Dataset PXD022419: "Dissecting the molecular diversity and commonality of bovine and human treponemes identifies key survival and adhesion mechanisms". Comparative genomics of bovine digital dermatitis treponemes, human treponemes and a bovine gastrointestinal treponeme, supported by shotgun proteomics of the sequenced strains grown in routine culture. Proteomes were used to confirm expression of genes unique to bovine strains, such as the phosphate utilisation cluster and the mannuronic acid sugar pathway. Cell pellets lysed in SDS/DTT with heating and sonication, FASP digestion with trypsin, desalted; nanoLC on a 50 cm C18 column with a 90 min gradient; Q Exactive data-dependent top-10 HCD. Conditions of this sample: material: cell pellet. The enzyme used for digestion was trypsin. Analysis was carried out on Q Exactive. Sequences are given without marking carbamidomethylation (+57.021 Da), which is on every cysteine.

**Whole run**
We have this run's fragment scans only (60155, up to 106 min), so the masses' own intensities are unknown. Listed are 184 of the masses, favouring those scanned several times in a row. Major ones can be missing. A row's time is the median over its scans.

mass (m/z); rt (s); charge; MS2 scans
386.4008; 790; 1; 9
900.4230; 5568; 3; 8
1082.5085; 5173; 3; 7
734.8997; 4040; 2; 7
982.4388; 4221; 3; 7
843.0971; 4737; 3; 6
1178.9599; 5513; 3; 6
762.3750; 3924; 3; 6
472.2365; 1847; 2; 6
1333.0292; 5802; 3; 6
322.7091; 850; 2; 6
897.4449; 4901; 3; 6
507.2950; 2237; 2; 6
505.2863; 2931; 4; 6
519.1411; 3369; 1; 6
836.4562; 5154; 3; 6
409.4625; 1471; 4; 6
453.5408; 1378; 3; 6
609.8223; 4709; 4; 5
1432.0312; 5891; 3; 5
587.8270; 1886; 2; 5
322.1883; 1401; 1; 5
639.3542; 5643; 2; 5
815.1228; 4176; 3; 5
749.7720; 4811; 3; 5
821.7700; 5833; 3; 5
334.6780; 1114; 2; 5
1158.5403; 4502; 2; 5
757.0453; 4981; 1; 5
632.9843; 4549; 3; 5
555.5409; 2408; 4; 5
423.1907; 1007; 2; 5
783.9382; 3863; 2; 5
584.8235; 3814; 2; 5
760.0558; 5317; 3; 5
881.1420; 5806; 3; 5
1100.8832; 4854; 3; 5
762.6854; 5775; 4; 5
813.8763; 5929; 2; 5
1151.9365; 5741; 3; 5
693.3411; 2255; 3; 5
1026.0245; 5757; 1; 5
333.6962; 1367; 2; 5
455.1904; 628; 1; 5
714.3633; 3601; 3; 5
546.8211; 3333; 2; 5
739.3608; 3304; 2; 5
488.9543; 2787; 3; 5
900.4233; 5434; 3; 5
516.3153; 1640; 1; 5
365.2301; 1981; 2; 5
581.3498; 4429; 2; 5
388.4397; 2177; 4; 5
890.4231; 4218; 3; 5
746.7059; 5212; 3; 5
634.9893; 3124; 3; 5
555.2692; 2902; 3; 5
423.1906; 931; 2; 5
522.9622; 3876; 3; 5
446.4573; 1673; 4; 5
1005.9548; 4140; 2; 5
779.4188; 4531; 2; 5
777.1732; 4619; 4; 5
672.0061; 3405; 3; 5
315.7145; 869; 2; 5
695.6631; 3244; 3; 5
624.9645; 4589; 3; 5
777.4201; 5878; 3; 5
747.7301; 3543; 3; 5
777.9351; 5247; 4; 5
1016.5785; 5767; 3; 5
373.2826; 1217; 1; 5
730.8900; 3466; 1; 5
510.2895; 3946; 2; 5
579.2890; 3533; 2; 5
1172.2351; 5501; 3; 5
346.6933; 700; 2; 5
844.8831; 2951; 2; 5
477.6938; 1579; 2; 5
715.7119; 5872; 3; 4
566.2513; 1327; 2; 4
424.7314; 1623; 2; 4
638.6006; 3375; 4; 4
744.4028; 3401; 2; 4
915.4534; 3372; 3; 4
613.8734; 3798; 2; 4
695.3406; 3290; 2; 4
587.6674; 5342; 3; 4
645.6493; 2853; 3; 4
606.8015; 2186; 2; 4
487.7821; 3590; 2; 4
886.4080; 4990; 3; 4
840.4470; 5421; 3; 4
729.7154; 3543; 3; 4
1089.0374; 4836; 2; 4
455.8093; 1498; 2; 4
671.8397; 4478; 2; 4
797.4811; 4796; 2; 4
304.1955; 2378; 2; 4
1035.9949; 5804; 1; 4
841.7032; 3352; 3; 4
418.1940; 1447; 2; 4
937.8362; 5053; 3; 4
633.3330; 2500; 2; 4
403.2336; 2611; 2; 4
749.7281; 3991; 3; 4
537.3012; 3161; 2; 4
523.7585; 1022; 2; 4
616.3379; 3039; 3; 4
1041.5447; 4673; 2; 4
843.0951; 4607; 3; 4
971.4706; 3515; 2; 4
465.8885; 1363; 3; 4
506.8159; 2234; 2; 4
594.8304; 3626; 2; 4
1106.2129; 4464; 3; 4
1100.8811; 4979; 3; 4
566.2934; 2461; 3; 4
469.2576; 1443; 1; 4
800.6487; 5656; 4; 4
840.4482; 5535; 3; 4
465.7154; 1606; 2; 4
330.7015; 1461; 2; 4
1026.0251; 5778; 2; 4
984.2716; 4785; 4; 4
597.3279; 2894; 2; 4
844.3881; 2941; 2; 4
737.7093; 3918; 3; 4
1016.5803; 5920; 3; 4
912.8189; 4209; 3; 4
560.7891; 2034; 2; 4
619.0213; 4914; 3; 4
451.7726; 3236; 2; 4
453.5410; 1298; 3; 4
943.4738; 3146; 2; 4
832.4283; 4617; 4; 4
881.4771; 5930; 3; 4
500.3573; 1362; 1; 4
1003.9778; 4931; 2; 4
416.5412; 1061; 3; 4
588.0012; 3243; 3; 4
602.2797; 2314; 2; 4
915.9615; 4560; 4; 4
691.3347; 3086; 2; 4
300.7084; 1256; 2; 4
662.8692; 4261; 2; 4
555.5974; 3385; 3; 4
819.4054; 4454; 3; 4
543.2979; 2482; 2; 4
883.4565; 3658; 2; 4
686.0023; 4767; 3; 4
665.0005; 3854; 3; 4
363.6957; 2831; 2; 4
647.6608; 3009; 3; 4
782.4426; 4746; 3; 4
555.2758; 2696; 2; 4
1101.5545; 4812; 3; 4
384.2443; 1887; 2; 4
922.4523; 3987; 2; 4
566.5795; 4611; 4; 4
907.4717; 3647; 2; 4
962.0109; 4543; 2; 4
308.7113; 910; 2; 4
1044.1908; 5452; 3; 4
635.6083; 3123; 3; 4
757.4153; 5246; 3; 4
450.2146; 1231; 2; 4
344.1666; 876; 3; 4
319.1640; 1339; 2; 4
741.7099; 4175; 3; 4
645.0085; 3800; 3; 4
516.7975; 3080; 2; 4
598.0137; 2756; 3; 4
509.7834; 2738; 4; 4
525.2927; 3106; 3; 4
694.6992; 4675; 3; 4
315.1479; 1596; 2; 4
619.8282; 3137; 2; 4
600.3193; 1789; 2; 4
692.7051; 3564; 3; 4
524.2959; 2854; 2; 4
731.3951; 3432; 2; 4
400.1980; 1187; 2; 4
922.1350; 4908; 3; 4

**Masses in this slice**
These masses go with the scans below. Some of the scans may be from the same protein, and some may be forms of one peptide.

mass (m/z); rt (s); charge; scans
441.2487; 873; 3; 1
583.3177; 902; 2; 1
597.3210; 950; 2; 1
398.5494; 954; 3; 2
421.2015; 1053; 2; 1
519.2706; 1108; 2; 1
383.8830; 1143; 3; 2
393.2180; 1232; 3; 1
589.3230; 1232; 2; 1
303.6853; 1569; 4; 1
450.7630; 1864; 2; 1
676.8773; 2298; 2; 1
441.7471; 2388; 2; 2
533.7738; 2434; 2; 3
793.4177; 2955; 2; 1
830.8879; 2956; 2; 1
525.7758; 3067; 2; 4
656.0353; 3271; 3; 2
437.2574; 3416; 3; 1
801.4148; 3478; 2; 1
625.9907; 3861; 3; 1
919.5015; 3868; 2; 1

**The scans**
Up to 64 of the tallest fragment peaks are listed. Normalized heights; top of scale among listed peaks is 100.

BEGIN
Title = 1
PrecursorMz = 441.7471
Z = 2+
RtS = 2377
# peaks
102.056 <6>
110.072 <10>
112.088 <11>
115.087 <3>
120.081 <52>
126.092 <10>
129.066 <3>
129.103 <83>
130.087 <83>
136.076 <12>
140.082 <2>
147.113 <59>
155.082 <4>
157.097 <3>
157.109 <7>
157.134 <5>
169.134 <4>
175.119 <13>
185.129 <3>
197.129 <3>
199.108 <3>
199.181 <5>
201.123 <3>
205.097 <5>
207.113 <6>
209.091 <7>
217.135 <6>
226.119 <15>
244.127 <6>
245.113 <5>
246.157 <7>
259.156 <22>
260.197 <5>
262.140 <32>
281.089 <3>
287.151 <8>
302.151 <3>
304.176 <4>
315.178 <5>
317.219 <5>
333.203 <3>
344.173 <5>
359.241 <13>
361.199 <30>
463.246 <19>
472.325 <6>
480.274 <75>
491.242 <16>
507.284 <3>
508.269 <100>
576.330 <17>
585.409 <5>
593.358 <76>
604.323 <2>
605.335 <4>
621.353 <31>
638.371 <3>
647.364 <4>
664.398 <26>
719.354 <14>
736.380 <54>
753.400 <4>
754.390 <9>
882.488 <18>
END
Best hit: RFGFLDK [0.99]
Source protein: Iron-containing alcohol dehydrogenase (FUT82_07395, A0AAE6IT57, Treponema phagedenis)
Fragment assignments: 508.269 -> b4 | 130.087 -> y1-NH3 | 129.103 -> y1-H2O | 593.358 -> a5 | 480.274 -> a4 | 147.113 -> y1 | 736.380 -> b6 | 120.081 -> Imm-F | 262.140 -> y2 | 621.353 -> b5 | 361.199 -> b3 | 882.488 -> precursor | 491.242 -> b4-NH3 | 719.354 -> b6-NH3 | 112.088 -> Imm-R-NH3 | 287.151 -> b2-NH3 | 244.127 -> y2-H2O | 344.173 -> b3-NH3 | 205.097 -> FG internal | 245.113 -> y2-NH3 | 304.176 -> b2 | 333.203 -> a3 | 604.323 -> b5-NH3

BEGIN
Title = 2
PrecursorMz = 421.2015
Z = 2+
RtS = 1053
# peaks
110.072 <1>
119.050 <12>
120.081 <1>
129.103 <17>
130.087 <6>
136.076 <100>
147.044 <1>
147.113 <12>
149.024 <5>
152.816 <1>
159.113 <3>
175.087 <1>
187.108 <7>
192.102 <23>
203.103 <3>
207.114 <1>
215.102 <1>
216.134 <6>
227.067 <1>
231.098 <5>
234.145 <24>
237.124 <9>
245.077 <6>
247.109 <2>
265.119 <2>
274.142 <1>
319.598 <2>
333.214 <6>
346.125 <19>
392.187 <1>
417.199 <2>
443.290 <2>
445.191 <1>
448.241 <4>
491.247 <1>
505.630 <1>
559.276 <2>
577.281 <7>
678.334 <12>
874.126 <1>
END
Best hit: YTEDVSK [0.99]
Source protein: PASTA domain protein (FUT82_08320, A0A0B7GVH5, Treponema phagedenis)
Fragment assignments: 136.076 -> Imm-Y | 234.145 -> y2 | 346.125 -> TED internal | 129.103 -> y1-H2O | 147.113 -> y1 | 678.334 -> y6 | 237.124 -> a2 | 577.281 -> y5 | 187.108 -> VS internal | 333.214 -> y3 | 130.087 -> y1-NH3 | 245.077 -> ED internal | 216.134 -> y2-H2O | 231.098 -> TE internal | 448.241 -> y4 | 203.103 -> TE-CO internal | 159.113 -> VS-CO internal | 247.109 -> b2-H2O | 265.119 -> b2 | 559.276 -> y5-H2O | 445.191 -> TEDV internal | 227.067 -> ED-H2O internal | 215.102 -> DV internal

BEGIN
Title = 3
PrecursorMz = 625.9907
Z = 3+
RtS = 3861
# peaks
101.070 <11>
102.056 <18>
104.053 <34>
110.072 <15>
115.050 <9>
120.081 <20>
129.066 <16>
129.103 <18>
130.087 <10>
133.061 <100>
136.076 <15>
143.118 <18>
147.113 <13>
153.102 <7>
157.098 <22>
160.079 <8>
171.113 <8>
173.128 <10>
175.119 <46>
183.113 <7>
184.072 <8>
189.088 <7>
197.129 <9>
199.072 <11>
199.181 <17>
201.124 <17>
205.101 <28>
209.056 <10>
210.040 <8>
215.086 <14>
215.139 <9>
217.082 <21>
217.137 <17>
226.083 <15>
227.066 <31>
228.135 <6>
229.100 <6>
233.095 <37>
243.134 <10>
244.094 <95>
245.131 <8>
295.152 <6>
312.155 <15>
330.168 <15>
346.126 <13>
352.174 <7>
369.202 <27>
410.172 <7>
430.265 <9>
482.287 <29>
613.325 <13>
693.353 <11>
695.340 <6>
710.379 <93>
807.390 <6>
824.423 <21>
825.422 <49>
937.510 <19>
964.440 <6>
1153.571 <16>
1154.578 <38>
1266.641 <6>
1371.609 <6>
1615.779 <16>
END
Best hit: AGIESIIIDGVEPNPSVK with a potassium ion in place of a proton (+37.956 Da); the site is not settled [0.35] or other [0.65]
Source protein: Iron-containing alcohol dehydrogenase (FUT82_07395, A0AAE6IT57, Treponema phagedenis), if the peptide is right
Fragment assignments: 102.056 -> Imm-E | 129.103 -> y1-H2O | 129.066 -> b2 | 147.113 -> y1 | 101.070 -> a2 | 130.087 -> y1-NH3 | 430.265 -> y4 | 964.440 -> y9

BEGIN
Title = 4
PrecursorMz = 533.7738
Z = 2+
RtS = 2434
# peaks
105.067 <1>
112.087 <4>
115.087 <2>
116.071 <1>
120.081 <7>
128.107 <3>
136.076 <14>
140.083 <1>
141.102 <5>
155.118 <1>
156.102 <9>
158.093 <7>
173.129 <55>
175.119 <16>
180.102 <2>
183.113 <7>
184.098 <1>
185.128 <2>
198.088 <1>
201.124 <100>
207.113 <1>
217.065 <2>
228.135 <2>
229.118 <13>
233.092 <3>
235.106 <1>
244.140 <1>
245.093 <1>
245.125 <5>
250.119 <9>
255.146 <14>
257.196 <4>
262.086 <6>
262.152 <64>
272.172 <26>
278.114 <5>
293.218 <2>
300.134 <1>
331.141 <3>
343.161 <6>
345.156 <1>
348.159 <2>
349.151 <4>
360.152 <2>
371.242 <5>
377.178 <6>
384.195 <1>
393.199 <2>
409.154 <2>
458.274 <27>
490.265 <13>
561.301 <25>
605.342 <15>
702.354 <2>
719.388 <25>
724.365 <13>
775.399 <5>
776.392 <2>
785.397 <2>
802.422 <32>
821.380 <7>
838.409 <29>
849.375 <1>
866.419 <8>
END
Best hit: SIM[+15.9949]NFSVPR [0.99]
Source protein: Iron-containing alcohol dehydrogenase (FUT82_07395, A0AAE6IT57, Treponema phagedenis)
Fragment assignments: 201.124 -> b2 | 173.129 -> a2 | 802.422 -> y7-CH4SO | 458.274 -> y4 | 272.172 -> y2 | 719.388 -> y6 | 175.119 -> y1 | 605.342 -> y5 | 255.146 -> y2-NH3 | 866.419 -> y7 | 183.113 -> b2-H2O | 120.081 -> Imm-F | 158.093 -> y1-NH3 | 262.086 -> M[+15.9949]N internal | 371.242 -> y3 | 349.151 -> NFS internal | 112.087 -> Imm-R-NH3 | 331.141 -> NFS-H2O internal | 409.154 -> M[+15.9949]NF internal | 348.159 -> b3 | 702.354 -> y6-NH3
Further peaks fit a co-eluting peptide: DINYALDSR (2+, m/z 533.77): 229.118 -> b2 | 262.152 -> y2 | 343.161 -> b3 | 377.178 -> y3 | 490.265 -> y4 | 561.301 -> y5 | 724.365 -> y6 | 838.409 -> y7

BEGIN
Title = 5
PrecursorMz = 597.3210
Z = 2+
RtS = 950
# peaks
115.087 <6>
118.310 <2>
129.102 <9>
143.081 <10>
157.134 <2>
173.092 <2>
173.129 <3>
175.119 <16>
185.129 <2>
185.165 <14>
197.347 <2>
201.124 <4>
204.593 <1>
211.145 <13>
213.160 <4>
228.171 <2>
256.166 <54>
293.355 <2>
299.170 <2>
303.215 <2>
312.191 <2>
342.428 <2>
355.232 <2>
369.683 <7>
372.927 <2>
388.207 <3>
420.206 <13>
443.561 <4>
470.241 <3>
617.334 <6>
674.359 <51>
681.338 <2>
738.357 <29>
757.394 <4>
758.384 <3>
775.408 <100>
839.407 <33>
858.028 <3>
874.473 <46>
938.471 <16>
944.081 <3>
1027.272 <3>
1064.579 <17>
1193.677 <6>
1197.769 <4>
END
Best hit: AAIVTGGSSM[+15.9949]KR [0.99]
Source protein: Iron-containing alcohol dehydrogenase (FUT82_07395, A0AAE6IT57, Treponema phagedenis)
Fragment assignments: 775.408 -> y8-CH4SO | 256.166 -> b3 | 674.359 -> y7-CH4SO | 874.473 -> y9-CH4SO | 839.407 -> y8 | 738.357 -> y7 | 938.471 -> y9 | 175.119 -> y1 | 420.206 -> y8^2+ | 143.081 -> b2 | 369.683 -> y7^2+ | 115.087 -> a2 | 617.334 -> y6-CH4SO | 388.207 -> y8-CH4SO^2+ | 228.171 -> a3 | 681.338 -> y6 | 303.215 -> y2 | 355.232 -> b4

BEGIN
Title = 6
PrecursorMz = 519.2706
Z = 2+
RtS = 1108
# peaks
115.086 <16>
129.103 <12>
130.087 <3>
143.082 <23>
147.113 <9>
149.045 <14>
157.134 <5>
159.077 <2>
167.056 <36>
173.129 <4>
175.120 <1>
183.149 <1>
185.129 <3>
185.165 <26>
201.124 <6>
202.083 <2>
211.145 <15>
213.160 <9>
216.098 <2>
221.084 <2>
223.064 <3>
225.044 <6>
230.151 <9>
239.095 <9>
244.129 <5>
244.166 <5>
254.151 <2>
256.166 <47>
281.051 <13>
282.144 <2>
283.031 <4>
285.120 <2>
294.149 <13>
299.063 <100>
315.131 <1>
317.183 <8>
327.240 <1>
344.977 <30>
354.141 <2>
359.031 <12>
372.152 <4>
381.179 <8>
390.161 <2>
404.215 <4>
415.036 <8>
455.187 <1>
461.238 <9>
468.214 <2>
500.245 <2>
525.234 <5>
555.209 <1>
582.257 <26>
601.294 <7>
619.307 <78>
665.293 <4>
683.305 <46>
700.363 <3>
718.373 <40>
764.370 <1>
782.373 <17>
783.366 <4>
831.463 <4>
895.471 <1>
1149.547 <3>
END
Relative to scan 5, this peptide measures about 156.10 Da lighter. Recurring here: that scan's b2 and b3. Shifted by that mass: scan 5's y2 to 147.113 (y1 here), y6 to 525.234 (y5 here), y7 to 582.257 (y6 here), y8 to 683.305 (y7 here), y9 to 782.373 (y8 here).
Best hit: AAIVTGGSSM[+15.9949]K [0.99]
Source protein: Iron-containing alcohol dehydrogenase (FUT82_07395, A0AAE6IT57, Treponema phagedenis)
Fragment assignments: 619.307 -> y7-CH4SO | 256.166 -> b3 | 683.305 -> y7 | 718.373 -> y8-CH4SO | 582.257 -> y6 | 143.082 -> b2 | 782.373 -> y8 | 115.086 -> a2 | 294.149 -> y2 | 129.103 -> y1-H2O | 147.113 -> y1 | 461.238 -> y5-CH4SO | 230.151 -> y2-CH4SO | 317.183 -> y3-CH4SO | 381.179 -> y3 | 525.234 -> y5 | 404.215 -> y4-CH4SO | 831.463 -> y9-CH4SO | 665.293 -> y7-H2O | 130.087 -> y1-NH3 | 468.214 -> y4 | 202.083 -> GGS internal | 216.098 -> TGG internal | 764.370 -> y8-H2O

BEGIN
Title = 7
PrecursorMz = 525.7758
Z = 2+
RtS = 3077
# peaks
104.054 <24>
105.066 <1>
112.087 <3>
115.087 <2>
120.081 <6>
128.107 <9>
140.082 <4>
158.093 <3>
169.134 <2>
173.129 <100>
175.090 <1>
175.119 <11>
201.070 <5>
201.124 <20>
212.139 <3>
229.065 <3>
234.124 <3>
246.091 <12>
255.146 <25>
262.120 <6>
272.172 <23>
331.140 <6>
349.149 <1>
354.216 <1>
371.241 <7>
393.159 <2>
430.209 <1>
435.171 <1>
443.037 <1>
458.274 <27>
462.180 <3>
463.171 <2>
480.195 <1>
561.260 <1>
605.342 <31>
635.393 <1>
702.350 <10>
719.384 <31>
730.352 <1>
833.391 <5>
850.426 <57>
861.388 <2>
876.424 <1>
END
Against scan 4, this peptide measures about 16.00 Da lighter. The peaks in common include scan 4's b2, y1, y2, y3, y4, y5 and y6. Shifted by that mass: that scan's y7 to 850.426.
Best hit: SIMNFSVPR [0.99]
Source protein: Iron-containing alcohol dehydrogenase (FUT82_07395, A0AAE6IT57, Treponema phagedenis)
Fragment assignments: 173.129 -> a2 | 850.426 -> y7 | 605.342 -> y5 | 719.384 -> y6 | 458.274 -> y4 | 255.146 -> y2-NH3 | 104.054 -> Imm-M | 272.172 -> y2 | 201.124 -> b2 | 246.091 -> MN internal | 175.119 -> y1 | 371.241 -> y3 | 262.120 -> NF internal | 120.081 -> Imm-F | 331.140 -> NFS-H2O internal | 234.124 -> NF-CO internal | 112.087 -> Imm-R-NH3 | 158.093 -> y1-NH3 | 393.159 -> MNF internal | 354.216 -> y3-NH3 | 349.149 -> NFS internal | 876.424 -> b8 | 480.195 -> MNFS internal

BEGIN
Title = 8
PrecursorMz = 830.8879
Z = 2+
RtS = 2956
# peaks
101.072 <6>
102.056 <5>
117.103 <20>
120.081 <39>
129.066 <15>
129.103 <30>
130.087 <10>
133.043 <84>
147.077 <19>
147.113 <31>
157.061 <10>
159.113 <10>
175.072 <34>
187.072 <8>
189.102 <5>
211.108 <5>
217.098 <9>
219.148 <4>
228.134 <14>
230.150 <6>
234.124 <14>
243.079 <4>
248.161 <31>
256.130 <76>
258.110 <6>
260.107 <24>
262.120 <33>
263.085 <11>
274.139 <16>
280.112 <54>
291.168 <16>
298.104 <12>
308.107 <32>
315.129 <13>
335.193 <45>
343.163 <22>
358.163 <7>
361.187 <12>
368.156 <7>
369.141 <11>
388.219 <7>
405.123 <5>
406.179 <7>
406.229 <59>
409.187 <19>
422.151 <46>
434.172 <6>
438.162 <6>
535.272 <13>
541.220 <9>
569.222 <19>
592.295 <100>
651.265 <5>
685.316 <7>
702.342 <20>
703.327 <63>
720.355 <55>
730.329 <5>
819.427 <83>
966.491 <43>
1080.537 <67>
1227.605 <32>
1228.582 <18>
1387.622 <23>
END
Best hit: SSVCFNFVQGEASTK [0.99]
Source protein: PASTA domain protein (FUT82_08320, A0A0B7GVH5, Treponema phagedenis)
Fragment assignments: 592.295 -> y6 | 133.043 -> Imm-C(cam) | 819.427 -> y8 | 256.130 -> b3-H2O | 1080.537 -> y10 | 703.327 -> y7-NH3 | 406.229 -> y4 | 720.355 -> y7 | 280.112 -> CF-CO internal | 422.151 -> CFN internal | 335.193 -> y3 | 966.491 -> y9 | 120.081 -> Imm-F | 175.072 -> b2 | 262.120 -> FN internal | 1227.605 -> y11 | 308.107 -> CF internal | 147.113 -> y1 | 248.161 -> y2 | 129.103 -> y1-H2O | 260.107 -> VC internal | 1387.622 -> y12 | 702.342 -> y7-H2O | 147.077 -> a2 | 569.222 -> CFNF internal | 409.187 -> FNF internal | 274.139 -> b3 | 228.134 -> VQ internal | 234.124 -> FN-CO internal | 315.129 -> QGE internal | 535.272 -> y5 | 361.187 -> NFV internal | 157.061 -> b2-H2O | 130.087 -> y1-NH3 | 187.072 -> GE internal | 388.219 -> y4-H2O | 685.316 -> y12-H2O^2+ | 406.179 -> a4 | 101.072 -> Imm-Q | 230.150 -> y2-H2O | 258.110 -> GEA internal | 434.172 -> b4 | 102.056 -> Imm-E

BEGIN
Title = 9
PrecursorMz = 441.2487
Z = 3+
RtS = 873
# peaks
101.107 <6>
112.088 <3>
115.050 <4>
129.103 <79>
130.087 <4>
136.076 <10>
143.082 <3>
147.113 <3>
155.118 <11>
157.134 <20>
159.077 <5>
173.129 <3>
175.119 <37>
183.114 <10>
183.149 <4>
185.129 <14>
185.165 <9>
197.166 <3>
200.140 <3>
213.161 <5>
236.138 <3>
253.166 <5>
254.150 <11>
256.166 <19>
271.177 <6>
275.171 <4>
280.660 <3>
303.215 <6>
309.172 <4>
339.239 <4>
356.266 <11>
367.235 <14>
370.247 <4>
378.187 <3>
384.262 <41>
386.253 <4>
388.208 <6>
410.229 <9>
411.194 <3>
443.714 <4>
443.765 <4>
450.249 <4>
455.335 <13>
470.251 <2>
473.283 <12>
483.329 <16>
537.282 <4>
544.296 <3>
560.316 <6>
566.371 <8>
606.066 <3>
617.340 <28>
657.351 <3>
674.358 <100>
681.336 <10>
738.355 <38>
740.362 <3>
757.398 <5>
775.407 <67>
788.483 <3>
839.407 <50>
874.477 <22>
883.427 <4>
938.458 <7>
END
Compared with scan 5, this peptide measures about 128.10 Da heavier. Shared peaks include that scan's y1, y2, y6, y7 and y8. Moved by the same mass: that scan's b2 to 271.177 (b3 here), b3 to 384.262 (b4 here), b4 to 483.329 (b5 here).
Best hit: KAAIVTGGSSM[+15.9949]KR [0.99]
Source protein: Iron-containing alcohol dehydrogenase (FUT82_07395, A0AAE6IT57, Treponema phagedenis)
Fragment assignments: 674.358 -> y7-CH4SO | 775.407 -> y8-CH4SO | 839.407 -> y8 | 384.262 -> b4 | 738.355 -> y7 | 175.119 -> y1 | 617.340 -> y6-CH4SO | 874.477 -> y9-CH4SO | 256.166 -> AAI internal | 483.329 -> b5 | 367.235 -> b4-NH3 | 455.335 -> a5 | 473.283 -> y4-CH4SO | 254.150 -> b3-NH3 | 356.266 -> a4 | 183.114 -> b2-NH3 | 681.336 -> y6 | 566.371 -> b6-H2O | 303.215 -> y2 | 271.177 -> b3 | 101.107 -> a1 | 560.316 -> y5-CH4SO | 253.166 -> b3-H2O | 386.253 -> y3-CH4SO | 450.249 -> y3 | 537.282 -> y4 | 112.088 -> Imm-R-NH3 | 200.140 -> b2

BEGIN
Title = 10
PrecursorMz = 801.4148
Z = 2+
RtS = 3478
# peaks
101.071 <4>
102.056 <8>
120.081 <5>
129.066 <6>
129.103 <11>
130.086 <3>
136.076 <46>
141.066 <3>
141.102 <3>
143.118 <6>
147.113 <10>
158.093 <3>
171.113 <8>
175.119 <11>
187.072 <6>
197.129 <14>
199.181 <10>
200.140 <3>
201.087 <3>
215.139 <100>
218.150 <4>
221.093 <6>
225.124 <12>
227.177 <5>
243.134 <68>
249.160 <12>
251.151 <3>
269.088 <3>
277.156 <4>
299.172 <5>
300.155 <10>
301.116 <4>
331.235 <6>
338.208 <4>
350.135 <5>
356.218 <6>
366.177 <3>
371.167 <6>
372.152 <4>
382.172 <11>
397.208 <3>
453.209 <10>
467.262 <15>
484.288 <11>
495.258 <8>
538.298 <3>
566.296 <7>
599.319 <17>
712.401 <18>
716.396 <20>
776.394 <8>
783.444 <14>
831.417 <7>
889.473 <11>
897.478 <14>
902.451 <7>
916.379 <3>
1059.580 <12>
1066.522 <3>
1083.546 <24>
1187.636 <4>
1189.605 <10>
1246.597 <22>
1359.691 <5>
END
Best hit: EIIYGENALDH[+15.9949]LAK [0.90]
Source protein: Iron-containing alcohol dehydrogenase (FUT82_07395, A0AAE6IT57, Treponema phagedenis)
Fragment assignments: 215.139 -> a2 | 243.134 -> b2 | 136.076 -> Imm-Y | 1083.546 -> y10 | 1246.597 -> y11 | 712.401 -> y6 | 599.319 -> y5 | 467.262 -> y4-NH3 | 897.478 -> y8 | 783.444 -> y7 | 249.160 -> IY-CO internal | 225.124 -> b2-H2O | 129.103 -> y1-H2O | 484.288 -> y4 | 382.172 -> LDH[+15.9949] internal | 147.113 -> y1 | 300.155 -> ALD internal | 453.209 -> ALDH[+15.9949] internal | 199.181 -> II-CO internal | 102.056 -> a1 | 495.258 -> LDH[+15.9949]L internal | 356.218 -> b3 | 187.072 -> GE internal | 221.093 -> YG internal | 331.235 -> y3 | 299.172 -> NAL internal | 1359.691 -> y12 | 227.177 -> II internal | 350.135 -> YGE internal | 301.116 -> GEN internal | 277.156 -> IY internal | 218.150 -> y2 | 372.152 -> GENA internal | 338.208 -> b3-H2O | 269.088 -> DH[+15.9949] internal | 130.086 -> y1-NH3 | 200.140 -> y2-H2O | 1066.522 -> y10-NH3

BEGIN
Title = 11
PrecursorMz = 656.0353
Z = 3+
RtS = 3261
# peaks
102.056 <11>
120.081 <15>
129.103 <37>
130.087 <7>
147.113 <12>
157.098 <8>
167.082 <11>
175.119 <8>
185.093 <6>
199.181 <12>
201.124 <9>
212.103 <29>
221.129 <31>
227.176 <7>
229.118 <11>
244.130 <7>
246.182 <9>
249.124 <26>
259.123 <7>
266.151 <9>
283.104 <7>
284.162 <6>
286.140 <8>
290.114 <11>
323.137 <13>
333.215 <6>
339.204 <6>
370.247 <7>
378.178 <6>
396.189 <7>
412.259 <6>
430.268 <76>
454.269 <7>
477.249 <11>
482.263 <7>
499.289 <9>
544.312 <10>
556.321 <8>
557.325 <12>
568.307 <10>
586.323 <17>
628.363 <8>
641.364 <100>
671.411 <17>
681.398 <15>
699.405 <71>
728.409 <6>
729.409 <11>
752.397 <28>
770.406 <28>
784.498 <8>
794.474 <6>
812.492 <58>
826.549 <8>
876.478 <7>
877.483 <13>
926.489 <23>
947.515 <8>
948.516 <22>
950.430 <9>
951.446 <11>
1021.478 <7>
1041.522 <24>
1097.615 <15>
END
Best hit: KAGIESIIIDGVEPNPSVK [0.99]
Source protein: Iron-containing alcohol dehydrogenase (FUT82_07395, A0AAE6IT57, Treponema phagedenis)
Fragment assignments: 641.364 -> y6 | 430.268 -> y4 | 699.405 -> b7 | 812.492 -> b8 | 129.103 -> y1-H2O | 212.103 -> PN internal | 770.406 -> y7 | 752.397 -> y7-H2O | 1041.522 -> y10 | 926.489 -> y9 | 586.323 -> b6 | 671.411 -> a7 | 681.398 -> b7-H2O | 1097.615 -> b11 | 147.113 -> y1 | 199.181 -> II-CO internal | 229.118 -> ID internal | 167.082 -> PS-H2O internal | 102.056 -> Imm-E | 544.312 -> y5 | 568.307 -> b6-H2O | 201.124 -> SI internal | 266.151 -> PSV-H2O internal | 499.289 -> b5 | 246.182 -> y2 | 286.140 -> IDG internal | 784.498 -> a8 | 157.098 -> GV internal | 396.189 -> PNPS internal | 482.263 -> b5-NH3 | 370.247 -> b4 | 227.176 -> II internal | 130.087 -> y1-NH3 | 794.474 -> b8-H2O | 412.259 -> y4-H2O | 185.093 -> PS internal | 284.162 -> PSV internal | 333.215 -> y3

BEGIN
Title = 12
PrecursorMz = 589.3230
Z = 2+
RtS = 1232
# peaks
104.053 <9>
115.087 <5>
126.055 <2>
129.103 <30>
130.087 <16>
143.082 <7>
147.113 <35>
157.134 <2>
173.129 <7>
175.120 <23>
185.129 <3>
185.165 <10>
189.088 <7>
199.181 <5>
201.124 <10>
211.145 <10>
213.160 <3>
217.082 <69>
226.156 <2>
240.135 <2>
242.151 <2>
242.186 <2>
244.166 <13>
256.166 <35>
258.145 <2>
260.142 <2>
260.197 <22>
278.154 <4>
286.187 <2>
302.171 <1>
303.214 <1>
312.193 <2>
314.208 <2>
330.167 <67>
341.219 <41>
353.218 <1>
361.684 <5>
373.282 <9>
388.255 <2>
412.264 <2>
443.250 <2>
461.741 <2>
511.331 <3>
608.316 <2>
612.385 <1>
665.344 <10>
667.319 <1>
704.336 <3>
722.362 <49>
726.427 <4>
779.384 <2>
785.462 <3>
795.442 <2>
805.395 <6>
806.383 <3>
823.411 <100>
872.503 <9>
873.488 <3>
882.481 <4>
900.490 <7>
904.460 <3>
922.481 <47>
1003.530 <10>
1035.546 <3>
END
Against scan 5, the neutral mass is about 16.00 Da lighter. Recurring here: that scan's b2, b3, y1 and y2. Shifted by that mass, divided by the ion's charge: scan 5's y6 to 665.344, y7 to 722.362, y7^2+ to 361.684, y8 to 823.411, y9 to 922.481.
Best hit: AAIVTGGSSMKR [0.99]
Source protein: Iron-containing alcohol dehydrogenase (FUT82_07395, A0AAE6IT57, Treponema phagedenis)
Fragment assignments: 823.411 -> y8 | 722.362 -> y7 | 922.481 -> y9 | 256.166 -> b3 | 175.120 -> y1 | 1003.530 -> b11 | 185.165 -> IV-CO internal | 665.344 -> y6 | 201.124 -> VT internal | 104.053 -> Imm-M | 173.129 -> VT-CO internal | 143.082 -> b2 | 805.395 -> y8-H2O | 361.684 -> y7^2+ | 115.087 -> a2 | 213.160 -> IV internal | 806.383 -> y8-NH3 | 185.129 -> AI internal | 904.460 -> y9-H2O | 1035.546 -> y10 | 258.145 -> VTG internal | 461.741 -> y9^2+ | 608.316 -> y5 | 157.134 -> AI-CO internal | 260.142 -> MK internal | 286.187 -> y2-NH3 | 314.208 -> IVT internal | 240.135 -> VTG-H2O internal | 303.214 -> y2

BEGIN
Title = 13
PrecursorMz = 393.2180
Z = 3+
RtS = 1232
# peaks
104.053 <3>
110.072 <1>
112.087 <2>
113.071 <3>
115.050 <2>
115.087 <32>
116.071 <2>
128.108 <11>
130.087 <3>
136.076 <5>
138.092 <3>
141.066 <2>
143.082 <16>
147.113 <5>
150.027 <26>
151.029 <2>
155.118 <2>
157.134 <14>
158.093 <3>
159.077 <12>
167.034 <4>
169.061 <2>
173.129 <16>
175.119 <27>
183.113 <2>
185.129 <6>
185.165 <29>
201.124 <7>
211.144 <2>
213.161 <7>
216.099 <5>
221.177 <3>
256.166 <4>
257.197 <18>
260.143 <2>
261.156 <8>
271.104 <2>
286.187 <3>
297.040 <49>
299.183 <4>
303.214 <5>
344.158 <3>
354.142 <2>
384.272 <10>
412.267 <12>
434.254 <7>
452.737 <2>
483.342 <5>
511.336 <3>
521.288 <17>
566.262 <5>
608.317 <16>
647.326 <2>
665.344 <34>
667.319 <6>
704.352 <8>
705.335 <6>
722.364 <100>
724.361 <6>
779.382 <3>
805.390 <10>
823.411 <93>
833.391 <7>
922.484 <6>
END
Same neutral mass as scan 12, at another charge and at about the same time. Shared peaks include scan 12's b3, y1, y2, y5, y6, y7, y8 and y9.
Best hit: AAIVTGGSSMKR [0.99]
Source protein: Iron-containing alcohol dehydrogenase (FUT82_07395, A0AAE6IT57, Treponema phagedenis)
Fragment assignments: 722.364 -> y7 | 823.411 -> y8 | 665.344 -> y6 | 115.087 -> a2 | 185.165 -> IV-CO internal | 175.119 -> y1 | 521.288 -> y4 | 173.129 -> VT-CO internal | 143.082 -> b2 | 608.317 -> y5 | 157.134 -> AI-CO internal | 159.077 -> TG internal | 704.352 -> y7-H2O | 434.254 -> y3 | 201.124 -> VT internal | 213.161 -> IV internal | 922.484 -> y9 | 185.129 -> AI internal | 705.335 -> y7-NH3 | 303.214 -> y2 | 216.099 -> TGG internal | 256.166 -> b3 | 286.187 -> y2-NH3 | 104.053 -> Imm-M | 158.093 -> y1-NH3 | 452.737 -> y9-H2O^2+ | 647.326 -> y6-H2O | 115.050 -> GG internal | 141.066 -> TG-H2O internal | 260.143 -> MK internal | 112.087 -> Imm-R-NH3 | 183.113 -> VT-H2O internal

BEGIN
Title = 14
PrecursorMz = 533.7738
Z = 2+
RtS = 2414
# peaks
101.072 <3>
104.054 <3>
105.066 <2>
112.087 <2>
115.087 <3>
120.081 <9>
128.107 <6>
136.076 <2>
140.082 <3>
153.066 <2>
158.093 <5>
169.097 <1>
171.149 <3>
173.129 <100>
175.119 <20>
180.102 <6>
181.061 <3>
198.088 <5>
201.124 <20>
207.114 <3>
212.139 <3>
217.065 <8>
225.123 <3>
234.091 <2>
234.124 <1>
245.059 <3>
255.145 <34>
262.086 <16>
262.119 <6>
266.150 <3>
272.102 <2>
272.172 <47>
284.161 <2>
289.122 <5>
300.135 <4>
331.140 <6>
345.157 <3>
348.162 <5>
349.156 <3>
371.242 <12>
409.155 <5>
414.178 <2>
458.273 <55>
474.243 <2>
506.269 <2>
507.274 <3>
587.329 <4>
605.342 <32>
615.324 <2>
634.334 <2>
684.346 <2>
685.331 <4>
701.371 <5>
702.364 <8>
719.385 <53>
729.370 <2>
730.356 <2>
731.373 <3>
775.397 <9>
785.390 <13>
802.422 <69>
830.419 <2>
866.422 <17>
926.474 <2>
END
The same precursor as scan 4 and at about the same time. The peaks in common include that scan's b3, y1, y2, y3, y4, y5, y6 and y7.
Best hit: SIM[+15.9949]NFSVPR [0.99]
Source protein: Iron-containing alcohol dehydrogenase (FUT82_07395, A0AAE6IT57, Treponema phagedenis)
Fragment assignments: 173.129 -> a2 | 802.422 -> y7-CH4SO | 458.273 -> y4 | 719.385 -> y6 | 272.172 -> y2 | 255.145 -> y2-NH3 | 605.342 -> y5 | 201.124 -> b2 | 175.119 -> y1 | 866.422 -> y7 | 262.086 -> M[+15.9949]N internal | 371.242 -> y3 | 120.081 -> Imm-F | 702.364 -> y6-NH3 | 262.119 -> NF internal | 348.162 -> b3 | 409.155 -> M[+15.9949]NF internal | 701.371 -> y6-H2O | 158.093 -> y1-NH3 | 587.329 -> y5-H2O | 731.373 -> b7-CH4SO | 104.054 -> Imm-M | 112.087 -> Imm-R-NH3 | 284.161 -> b3-CH4SO | 234.091 -> M[+15.9949]N-CO internal | 234.124 -> NF-CO internal

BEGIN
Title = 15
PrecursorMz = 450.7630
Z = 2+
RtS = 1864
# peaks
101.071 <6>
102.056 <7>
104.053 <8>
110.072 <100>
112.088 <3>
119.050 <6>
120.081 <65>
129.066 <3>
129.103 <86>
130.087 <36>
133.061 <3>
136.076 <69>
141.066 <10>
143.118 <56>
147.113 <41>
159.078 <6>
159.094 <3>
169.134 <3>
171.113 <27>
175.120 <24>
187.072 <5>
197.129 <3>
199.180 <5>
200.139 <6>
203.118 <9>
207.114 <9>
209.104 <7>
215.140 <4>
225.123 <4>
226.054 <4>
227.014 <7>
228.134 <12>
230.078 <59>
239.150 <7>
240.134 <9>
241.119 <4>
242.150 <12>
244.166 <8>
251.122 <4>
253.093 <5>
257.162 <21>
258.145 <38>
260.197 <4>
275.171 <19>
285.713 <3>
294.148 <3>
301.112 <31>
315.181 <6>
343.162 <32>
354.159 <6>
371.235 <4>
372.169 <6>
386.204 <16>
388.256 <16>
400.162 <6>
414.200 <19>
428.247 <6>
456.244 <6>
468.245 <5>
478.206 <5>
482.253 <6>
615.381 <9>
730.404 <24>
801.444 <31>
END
Best hit: VADNLLQK [0.99]
Source protein: Kinase, PfkB family (FUT82_06480, A0A0B7GQD2, Treponema phagedenis)
Fragment assignments: 129.103 -> y1-H2O | 143.118 -> a2 | 147.113 -> y1 | 258.145 -> a3 | 130.087 -> y1-NH3 | 343.162 -> DNL internal | 801.444 -> y7 | 301.112 -> ADN internal | 171.113 -> b2 | 730.404 -> y6 | 257.162 -> y2-H2O | 275.171 -> y2 | 414.200 -> ADNL internal | 388.256 -> y3 | 615.381 -> y5 | 101.071 -> Imm-Q | 456.244 -> DNLL internal | 371.235 -> y3-NH3

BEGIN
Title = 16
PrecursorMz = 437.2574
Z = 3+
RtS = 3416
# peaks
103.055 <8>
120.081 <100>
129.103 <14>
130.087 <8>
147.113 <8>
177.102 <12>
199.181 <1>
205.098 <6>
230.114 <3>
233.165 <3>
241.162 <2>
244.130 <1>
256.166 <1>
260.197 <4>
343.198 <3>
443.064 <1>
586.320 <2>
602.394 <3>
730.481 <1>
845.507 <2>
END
Best hit: FGFLDKSAALLK [0.99]
Source protein: Iron-containing alcohol dehydrogenase (FUT82_07395, A0AAE6IT57, Treponema phagedenis)
Fragment assignments: 120.081 -> Imm-F | 129.103 -> y1-H2O | 177.102 -> a2 | 130.087 -> y1-NH3 | 147.113 -> y1 | 205.098 -> b2 | 260.197 -> y2 | 602.394 -> y6 | 230.114 -> SAA internal | 343.198 -> SAAL internal | 845.507 -> y8 | 730.481 -> y7 | 256.166 -> AAL internal | 244.130 -> DK internal

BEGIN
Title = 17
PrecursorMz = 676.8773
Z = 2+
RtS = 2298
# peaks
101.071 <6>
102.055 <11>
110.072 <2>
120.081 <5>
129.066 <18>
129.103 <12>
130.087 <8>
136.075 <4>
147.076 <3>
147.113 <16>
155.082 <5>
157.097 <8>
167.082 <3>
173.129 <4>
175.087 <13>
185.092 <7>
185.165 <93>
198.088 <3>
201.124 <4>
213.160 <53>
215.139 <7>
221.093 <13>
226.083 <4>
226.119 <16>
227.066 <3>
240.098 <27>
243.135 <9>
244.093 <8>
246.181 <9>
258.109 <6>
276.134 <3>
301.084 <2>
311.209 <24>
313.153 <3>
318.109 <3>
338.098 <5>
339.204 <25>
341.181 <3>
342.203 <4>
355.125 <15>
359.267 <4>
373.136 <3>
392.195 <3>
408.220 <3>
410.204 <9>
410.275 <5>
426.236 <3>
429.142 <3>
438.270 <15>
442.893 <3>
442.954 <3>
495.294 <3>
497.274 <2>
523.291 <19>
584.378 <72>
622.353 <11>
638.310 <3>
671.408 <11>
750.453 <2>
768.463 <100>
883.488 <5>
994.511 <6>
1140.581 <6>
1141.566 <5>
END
Best hit: VLEQDPSPGAIVK [0.99]
Source protein: PASTA domain protein (FUT82_08320, A0A0B7GVH5, Treponema phagedenis)
Fragment assignments: 768.463 -> y8 | 185.165 -> a2 | 584.378 -> y6 | 213.160 -> b2 | 240.098 -> EQ-H2O internal | 339.204 -> PGAI internal | 523.291 -> PSPGAI internal | 129.066 -> GA internal | 226.119 -> PGA internal | 147.113 -> y1 | 355.125 -> EQD-H2O internal | 438.270 -> PGAIV internal | 129.103 -> y1-H2O | 671.408 -> y7 | 102.055 -> Imm-E | 246.181 -> y2 | 243.135 -> LE internal | 410.204 -> PSPGA internal | 244.093 -> QD internal | 130.087 -> y1-NH3 | 157.097 -> PS-CO internal | 185.092 -> PS internal | 215.139 -> LE-CO internal | 258.109 -> EQ internal | 101.071 -> Imm-Q | 1140.581 -> y11 | 155.082 -> PG internal | 883.488 -> y9 | 342.203 -> b3 | 359.267 -> y3 | 373.136 -> EQD internal | 167.082 -> PS-H2O internal | 313.153 -> SPGA internal | 497.274 -> y10-H2O^2+ | 750.453 -> y8-H2O

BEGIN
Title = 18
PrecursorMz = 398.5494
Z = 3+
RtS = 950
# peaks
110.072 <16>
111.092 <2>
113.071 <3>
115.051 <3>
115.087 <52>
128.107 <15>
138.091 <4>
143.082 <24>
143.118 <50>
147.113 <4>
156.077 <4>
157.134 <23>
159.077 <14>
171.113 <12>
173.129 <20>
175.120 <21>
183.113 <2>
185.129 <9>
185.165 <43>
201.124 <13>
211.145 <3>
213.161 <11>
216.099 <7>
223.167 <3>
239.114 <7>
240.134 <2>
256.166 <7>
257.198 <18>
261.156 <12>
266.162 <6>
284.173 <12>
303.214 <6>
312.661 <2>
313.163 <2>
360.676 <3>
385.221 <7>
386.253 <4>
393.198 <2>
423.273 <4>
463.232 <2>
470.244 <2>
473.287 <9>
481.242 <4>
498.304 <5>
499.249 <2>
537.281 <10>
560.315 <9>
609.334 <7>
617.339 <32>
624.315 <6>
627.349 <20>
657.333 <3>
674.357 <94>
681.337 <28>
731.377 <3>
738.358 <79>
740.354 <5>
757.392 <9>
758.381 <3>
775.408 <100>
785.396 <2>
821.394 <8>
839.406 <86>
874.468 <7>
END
Same neutral mass as scan 5, in a different charge state and at about the same time. Recurring here: that scan's b2, b3, y1, y2, y6, y7 and y8.
Best hit: AAIVTGGSSM[+15.9949]KR [0.99]
Source protein: Iron-containing alcohol dehydrogenase (FUT82_07395, A0AAE6IT57, Treponema phagedenis)
Fragment assignments: 775.408 -> y8-CH4SO | 674.357 -> y7-CH4SO | 839.406 -> y8 | 738.358 -> y7 | 115.087 -> a2 | 617.339 -> y6-CH4SO | 681.337 -> y6 | 143.082 -> b2 | 175.120 -> y1 | 537.281 -> y4 | 560.315 -> y5-CH4SO | 473.287 -> y4-CH4SO | 821.394 -> y8-H2O | 256.166 -> b3 | 216.099 -> TGG internal | 303.214 -> y2 | 624.315 -> y5 | 386.253 -> y3-CH4SO | 360.676 -> y7-H2O^2+ | 312.661 -> y5^2+

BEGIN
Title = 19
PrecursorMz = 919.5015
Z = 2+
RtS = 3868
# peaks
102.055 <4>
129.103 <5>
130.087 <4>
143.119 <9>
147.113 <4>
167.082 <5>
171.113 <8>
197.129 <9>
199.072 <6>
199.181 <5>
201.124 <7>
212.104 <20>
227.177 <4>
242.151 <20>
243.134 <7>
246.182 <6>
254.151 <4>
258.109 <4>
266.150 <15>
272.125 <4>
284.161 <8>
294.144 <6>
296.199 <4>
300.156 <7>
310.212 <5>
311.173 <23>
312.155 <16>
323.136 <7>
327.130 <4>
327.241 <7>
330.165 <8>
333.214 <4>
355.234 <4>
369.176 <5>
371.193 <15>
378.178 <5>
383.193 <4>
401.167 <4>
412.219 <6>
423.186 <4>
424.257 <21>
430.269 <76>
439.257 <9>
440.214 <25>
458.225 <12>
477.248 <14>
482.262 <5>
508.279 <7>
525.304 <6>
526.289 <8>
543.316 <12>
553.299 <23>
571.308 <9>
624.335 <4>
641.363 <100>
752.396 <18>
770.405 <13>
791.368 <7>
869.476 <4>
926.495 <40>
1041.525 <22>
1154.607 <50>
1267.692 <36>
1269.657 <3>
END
Against scan 11, the neutral mass is about 128.10 Da lighter. The peaks in common include scan 11's y1, y2, y3, y4, y6, y7, y9 and y10. Moved by the same mass: that scan's b4 to 242.151 (b3 here), b5 to 371.193 (b4 here), b6 to 458.225 (b5 here), b7 to 571.308 (b6 here).
Best hit: AGIESIIIDGVEPNPSVK [0.99]
Source protein: Iron-containing alcohol dehydrogenase (FUT82_07395, A0AAE6IT57, Treponema phagedenis)
Fragment assignments: 641.363 -> y6 | 430.269 -> y4 | 1154.607 -> y11 | 926.495 -> y9 | 1267.692 -> y12 | 440.214 -> b5-H2O | 553.299 -> b6-H2O | 1041.525 -> y10 | 212.104 -> PN internal | 242.151 -> b3 | 752.396 -> y7-H2O | 312.155 -> IES-H2O internal | 266.150 -> PSV-H2O internal | 371.193 -> b4 | 770.405 -> y7 | 458.225 -> b5 | 543.316 -> a6 | 143.119 -> GI-CO internal | 571.308 -> b6 | 284.161 -> PSV internal | 171.113 -> GI internal | 330.165 -> IES internal | 201.124 -> SI internal | 300.156 -> GIE internal | 243.134 -> IE internal | 246.182 -> y2 | 199.181 -> II-CO internal | 129.103 -> y1-H2O | 147.113 -> y1 | 102.055 -> Imm-E | 624.335 -> y6-NH3 | 130.087 -> y1-NH3 | 333.214 -> y3 | 227.177 -> II internal | 272.125 -> DGV internal | 383.193 -> GVEP internal | 401.167 -> DGVE internal | 869.476 -> y8

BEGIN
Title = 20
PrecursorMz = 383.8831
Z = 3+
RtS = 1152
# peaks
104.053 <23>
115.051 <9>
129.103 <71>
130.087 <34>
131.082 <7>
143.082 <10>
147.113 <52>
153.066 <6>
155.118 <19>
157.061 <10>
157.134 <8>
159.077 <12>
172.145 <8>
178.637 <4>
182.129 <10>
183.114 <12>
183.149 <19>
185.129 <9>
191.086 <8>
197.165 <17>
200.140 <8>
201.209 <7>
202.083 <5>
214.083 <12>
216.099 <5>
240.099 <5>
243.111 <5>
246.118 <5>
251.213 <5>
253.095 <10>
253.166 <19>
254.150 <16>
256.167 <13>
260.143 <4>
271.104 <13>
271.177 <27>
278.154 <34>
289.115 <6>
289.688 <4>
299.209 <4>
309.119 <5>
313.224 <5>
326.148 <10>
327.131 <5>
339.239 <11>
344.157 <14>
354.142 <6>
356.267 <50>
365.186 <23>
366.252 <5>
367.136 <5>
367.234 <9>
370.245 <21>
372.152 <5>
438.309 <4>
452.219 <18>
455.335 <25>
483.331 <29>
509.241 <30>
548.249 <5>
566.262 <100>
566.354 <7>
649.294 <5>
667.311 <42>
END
Compared with scan 9, the neutral mass is about 172.10 Da lighter. Shared peaks include that scan's b2, b3 and b5. Shifted by that mass: that scan's y3 to 278.154 (y2 here), y4 to 365.186 (y3 here), y6 to 509.241 (y5 here), y7 to 566.262 (y6 here), y8 to 667.311 (y7 here).
Best hit: KAAIVTGGSSMK [0.99]
Source protein: Iron-containing alcohol dehydrogenase (FUT82_07395, A0AAE6IT57, Treponema phagedenis)
Fragment assignments: 566.262 -> y6 | 129.103 -> y1-H2O | 147.113 -> y1 | 667.311 -> y7 | 278.154 -> y2 | 130.087 -> y1-NH3 | 509.241 -> y5 | 483.331 -> b5 | 271.177 -> b3 | 455.335 -> a5 | 365.186 -> y3 | 104.053 -> Imm-M | 253.166 -> b3-H2O | 452.219 -> y4 | 254.150 -> b3-NH3 | 256.167 -> AAI internal | 183.114 -> b2-NH3 | 159.077 -> TG internal | 143.082 -> AA internal | 182.129 -> b2-H2O | 367.234 -> b4-NH3 | 185.129 -> AI internal | 115.051 -> GG internal | 200.140 -> b2 | 157.134 -> AI-CO internal | 172.145 -> a2 | 131.082 -> TG-CO internal | 289.115 -> GGSS internal | 366.252 -> b4-H2O | 548.249 -> y6-H2O | 246.118 -> y5-H2O^2+ | 216.099 -> TGG internal | 649.294 -> y7-H2O | 202.083 -> GGS internal | 260.143 -> y2-H2O

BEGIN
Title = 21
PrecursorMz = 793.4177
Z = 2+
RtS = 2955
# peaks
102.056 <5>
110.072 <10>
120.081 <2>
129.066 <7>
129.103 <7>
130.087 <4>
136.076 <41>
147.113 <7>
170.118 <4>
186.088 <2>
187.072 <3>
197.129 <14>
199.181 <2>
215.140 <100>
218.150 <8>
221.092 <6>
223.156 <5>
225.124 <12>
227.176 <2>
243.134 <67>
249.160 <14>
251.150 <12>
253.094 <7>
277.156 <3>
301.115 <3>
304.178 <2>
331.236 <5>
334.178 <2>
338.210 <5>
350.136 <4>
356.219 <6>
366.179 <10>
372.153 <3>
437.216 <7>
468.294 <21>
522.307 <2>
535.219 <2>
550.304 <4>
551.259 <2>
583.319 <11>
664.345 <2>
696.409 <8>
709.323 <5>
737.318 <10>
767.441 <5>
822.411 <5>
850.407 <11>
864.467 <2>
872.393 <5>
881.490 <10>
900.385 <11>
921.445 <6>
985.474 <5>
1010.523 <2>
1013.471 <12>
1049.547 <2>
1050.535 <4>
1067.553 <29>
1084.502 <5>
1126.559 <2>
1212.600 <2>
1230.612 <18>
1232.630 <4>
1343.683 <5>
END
Compared with scan 10, this peptide measures about 15.99 Da lighter. Recurring here: scan 10's b2, b3, y1, y2 and y3. Shifted by that mass: that scan's y4 to 468.294, y5 to 583.319, y6 to 696.409, y7 to 767.441, y8 to 881.490.
Best hit: EIIYGENALDHLAK [0.99]
Source protein: Iron-containing alcohol dehydrogenase (FUT82_07395, A0AAE6IT57, Treponema phagedenis)
Fragment assignments: 215.140 -> a2 | 243.134 -> b2 | 136.076 -> Imm-Y | 1067.553 -> y10 | 468.294 -> y4 | 1230.612 -> y11 | 249.160 -> IY-CO internal | 225.124 -> b2-H2O | 251.150 -> HL internal | 583.319 -> y5 | 110.072 -> Imm-H | 881.490 -> y8 | 366.179 -> LDH internal | 696.409 -> y6 | 218.150 -> y2 | 147.113 -> y1 | 437.216 -> ALDH internal | 253.094 -> DH internal | 129.103 -> y1-H2O | 356.219 -> b3 | 221.092 -> YG internal | 331.236 -> y3 | 1343.683 -> y12 | 767.441 -> y7 | 223.156 -> HL-CO internal | 102.056 -> a1 | 338.210 -> b3-H2O | 1050.535 -> y10-NH3 | 130.087 -> y1-NH3 | 350.136 -> YGE internal | 372.153 -> GENA internal | 301.115 -> GEN internal | 187.072 -> GE internal | 277.156 -> IY internal | 1010.523 -> y9 | 186.088 -> NA internal | 334.178 -> IYG internal | 1212.600 -> y11-H2O | 227.176 -> II internal | 1049.547 -> y10-H2O | 864.467 -> y8-NH3 | 199.181 -> II-CO internal

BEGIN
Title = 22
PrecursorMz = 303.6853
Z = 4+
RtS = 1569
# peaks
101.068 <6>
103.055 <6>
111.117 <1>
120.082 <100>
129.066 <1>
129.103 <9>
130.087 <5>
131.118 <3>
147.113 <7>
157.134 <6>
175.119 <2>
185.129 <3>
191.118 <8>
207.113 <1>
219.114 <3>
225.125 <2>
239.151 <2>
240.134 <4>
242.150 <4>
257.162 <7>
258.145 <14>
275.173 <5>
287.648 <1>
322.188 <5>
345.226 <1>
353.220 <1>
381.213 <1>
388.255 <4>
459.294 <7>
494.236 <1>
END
Best hit: no peptide assigned

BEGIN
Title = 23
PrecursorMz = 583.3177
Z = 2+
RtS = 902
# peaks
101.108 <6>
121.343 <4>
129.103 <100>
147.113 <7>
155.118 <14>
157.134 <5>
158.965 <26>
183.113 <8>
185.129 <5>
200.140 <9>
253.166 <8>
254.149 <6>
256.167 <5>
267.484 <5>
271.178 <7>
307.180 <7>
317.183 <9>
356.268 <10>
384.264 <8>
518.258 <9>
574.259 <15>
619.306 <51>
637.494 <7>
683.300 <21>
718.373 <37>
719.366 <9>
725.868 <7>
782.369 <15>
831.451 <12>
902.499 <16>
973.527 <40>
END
Compared with scan 20, the neutral mass is about 15.99 Da heavier. Recurring here: scan 20's b2, b3 and y1. Moved by the same mass: that scan's y7 to 683.300.
Best hit: KAAIVTGGSSM[+15.9949]K [0.90]
Source protein: Iron-containing alcohol dehydrogenase (FUT82_07395, A0AAE6IT57, Treponema phagedenis)
Fragment assignments: 129.103 -> y1-H2O | 619.306 -> y7-CH4SO | 973.527 -> y11-CH4SO | 718.373 -> y8-CH4SO | 683.300 -> y7 | 902.499 -> y10-CH4SO | 782.369 -> y8 | 356.268 -> a4 | 200.140 -> b2 | 518.258 -> y6-CH4SO | 317.183 -> y3-CH4SO | 253.166 -> b3-H2O | 183.113 -> b2-NH3 | 384.264 -> b4 | 147.113 -> y1 | 271.178 -> b3 | 101.108 -> a1 | 254.149 -> b3-NH3

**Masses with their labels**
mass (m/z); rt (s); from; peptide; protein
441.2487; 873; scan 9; KAAIVTGGSSM[+15.9949]KR; Iron-containing alcohol dehydrogenase (A0AAE6IT57)
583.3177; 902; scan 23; KAAIVTGGSSM[+15.9949]K; Iron-containing alcohol dehydrogenase (A0AAE6IT57)
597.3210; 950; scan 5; AAIVTGGSSM[+15.9949]KR; Iron-containing alcohol dehydrogenase (A0AAE6IT57)
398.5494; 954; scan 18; AAIVTGGSSM[+15.9949]KR; Iron-containing alcohol dehydrogenase (A0AAE6IT57)
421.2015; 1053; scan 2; YTEDVSK; PASTA domain protein (A0A0B7GVH5)
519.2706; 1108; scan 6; AAIVTGGSSM[+15.9949]K; Iron-containing alcohol dehydrogenase (A0AAE6IT57)
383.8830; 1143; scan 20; KAAIVTGGSSMK; Iron-containing alcohol dehydrogenase (A0AAE6IT57)
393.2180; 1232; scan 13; AAIVTGGSSMKR; Iron-containing alcohol dehydrogenase (A0AAE6IT57)
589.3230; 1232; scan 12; AAIVTGGSSMKR; Iron-containing alcohol dehydrogenase (A0AAE6IT57)
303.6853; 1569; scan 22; unknown; -
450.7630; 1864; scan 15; VADNLLQK; Kinase, PfkB family (A0A0B7GQD2)
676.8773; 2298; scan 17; VLEQDPSPGAIVK; PASTA domain protein (A0A0B7GVH5)
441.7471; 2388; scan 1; RFGFLDK; Iron-containing alcohol dehydrogenase (A0AAE6IT57)
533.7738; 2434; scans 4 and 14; SIM[+15.9949]NFSVPR; Iron-containing alcohol dehydrogenase (A0AAE6IT57)
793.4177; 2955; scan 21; EIIYGENALDHLAK; Iron-containing alcohol dehydrogenase (A0AAE6IT57)
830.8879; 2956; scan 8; SSVCFNFVQGEASTK; PASTA domain protein (A0A0B7GVH5)
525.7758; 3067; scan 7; SIMNFSVPR; Iron-containing alcohol dehydrogenase (A0AAE6IT57)
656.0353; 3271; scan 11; KAGIESIIIDGVEPNPSVK; Iron-containing alcohol dehydrogenase (A0AAE6IT57)
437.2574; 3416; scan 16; FGFLDKSAALLK; Iron-containing alcohol dehydrogenase (A0AAE6IT57)
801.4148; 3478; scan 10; EIIYGENALDH[+15.9949]LAK; Iron-containing alcohol dehydrogenase (A0AAE6IT57)
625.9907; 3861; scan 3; AGIESIIIDGVEPNPSVK and a potassium ion in place of a proton (+37.956 Da), position not fixed by the fragments (only a guess); Iron-containing alcohol dehydrogenase (A0AAE6IT57), if the peptide is right
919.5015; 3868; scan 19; AGIESIIIDGVEPNPSVK; Iron-containing alcohol dehydrogenase (A0AAE6IT57)

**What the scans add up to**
- Scans 1, 4, 5, 6, 7, 9, 10, 11, 12, 13, 14, 16, 18, 19, 20, 21 and 23: 10 peptides of Iron-containing alcohol dehydrogenase (FUT82_07395, A0AAE6IT57, Treponema phagedenis). These scans cover residues 2-24 and 29-72 of its 384 residues. Scan 3 may belong here too.
- Scans 2, 8 and 17: 3 peptides of PASTA domain protein (FUT82_08320, A0A0B7GVH5, Treponema phagedenis). These scans cover residues 76-82, 86-98 and 211-225 of its 331 residues.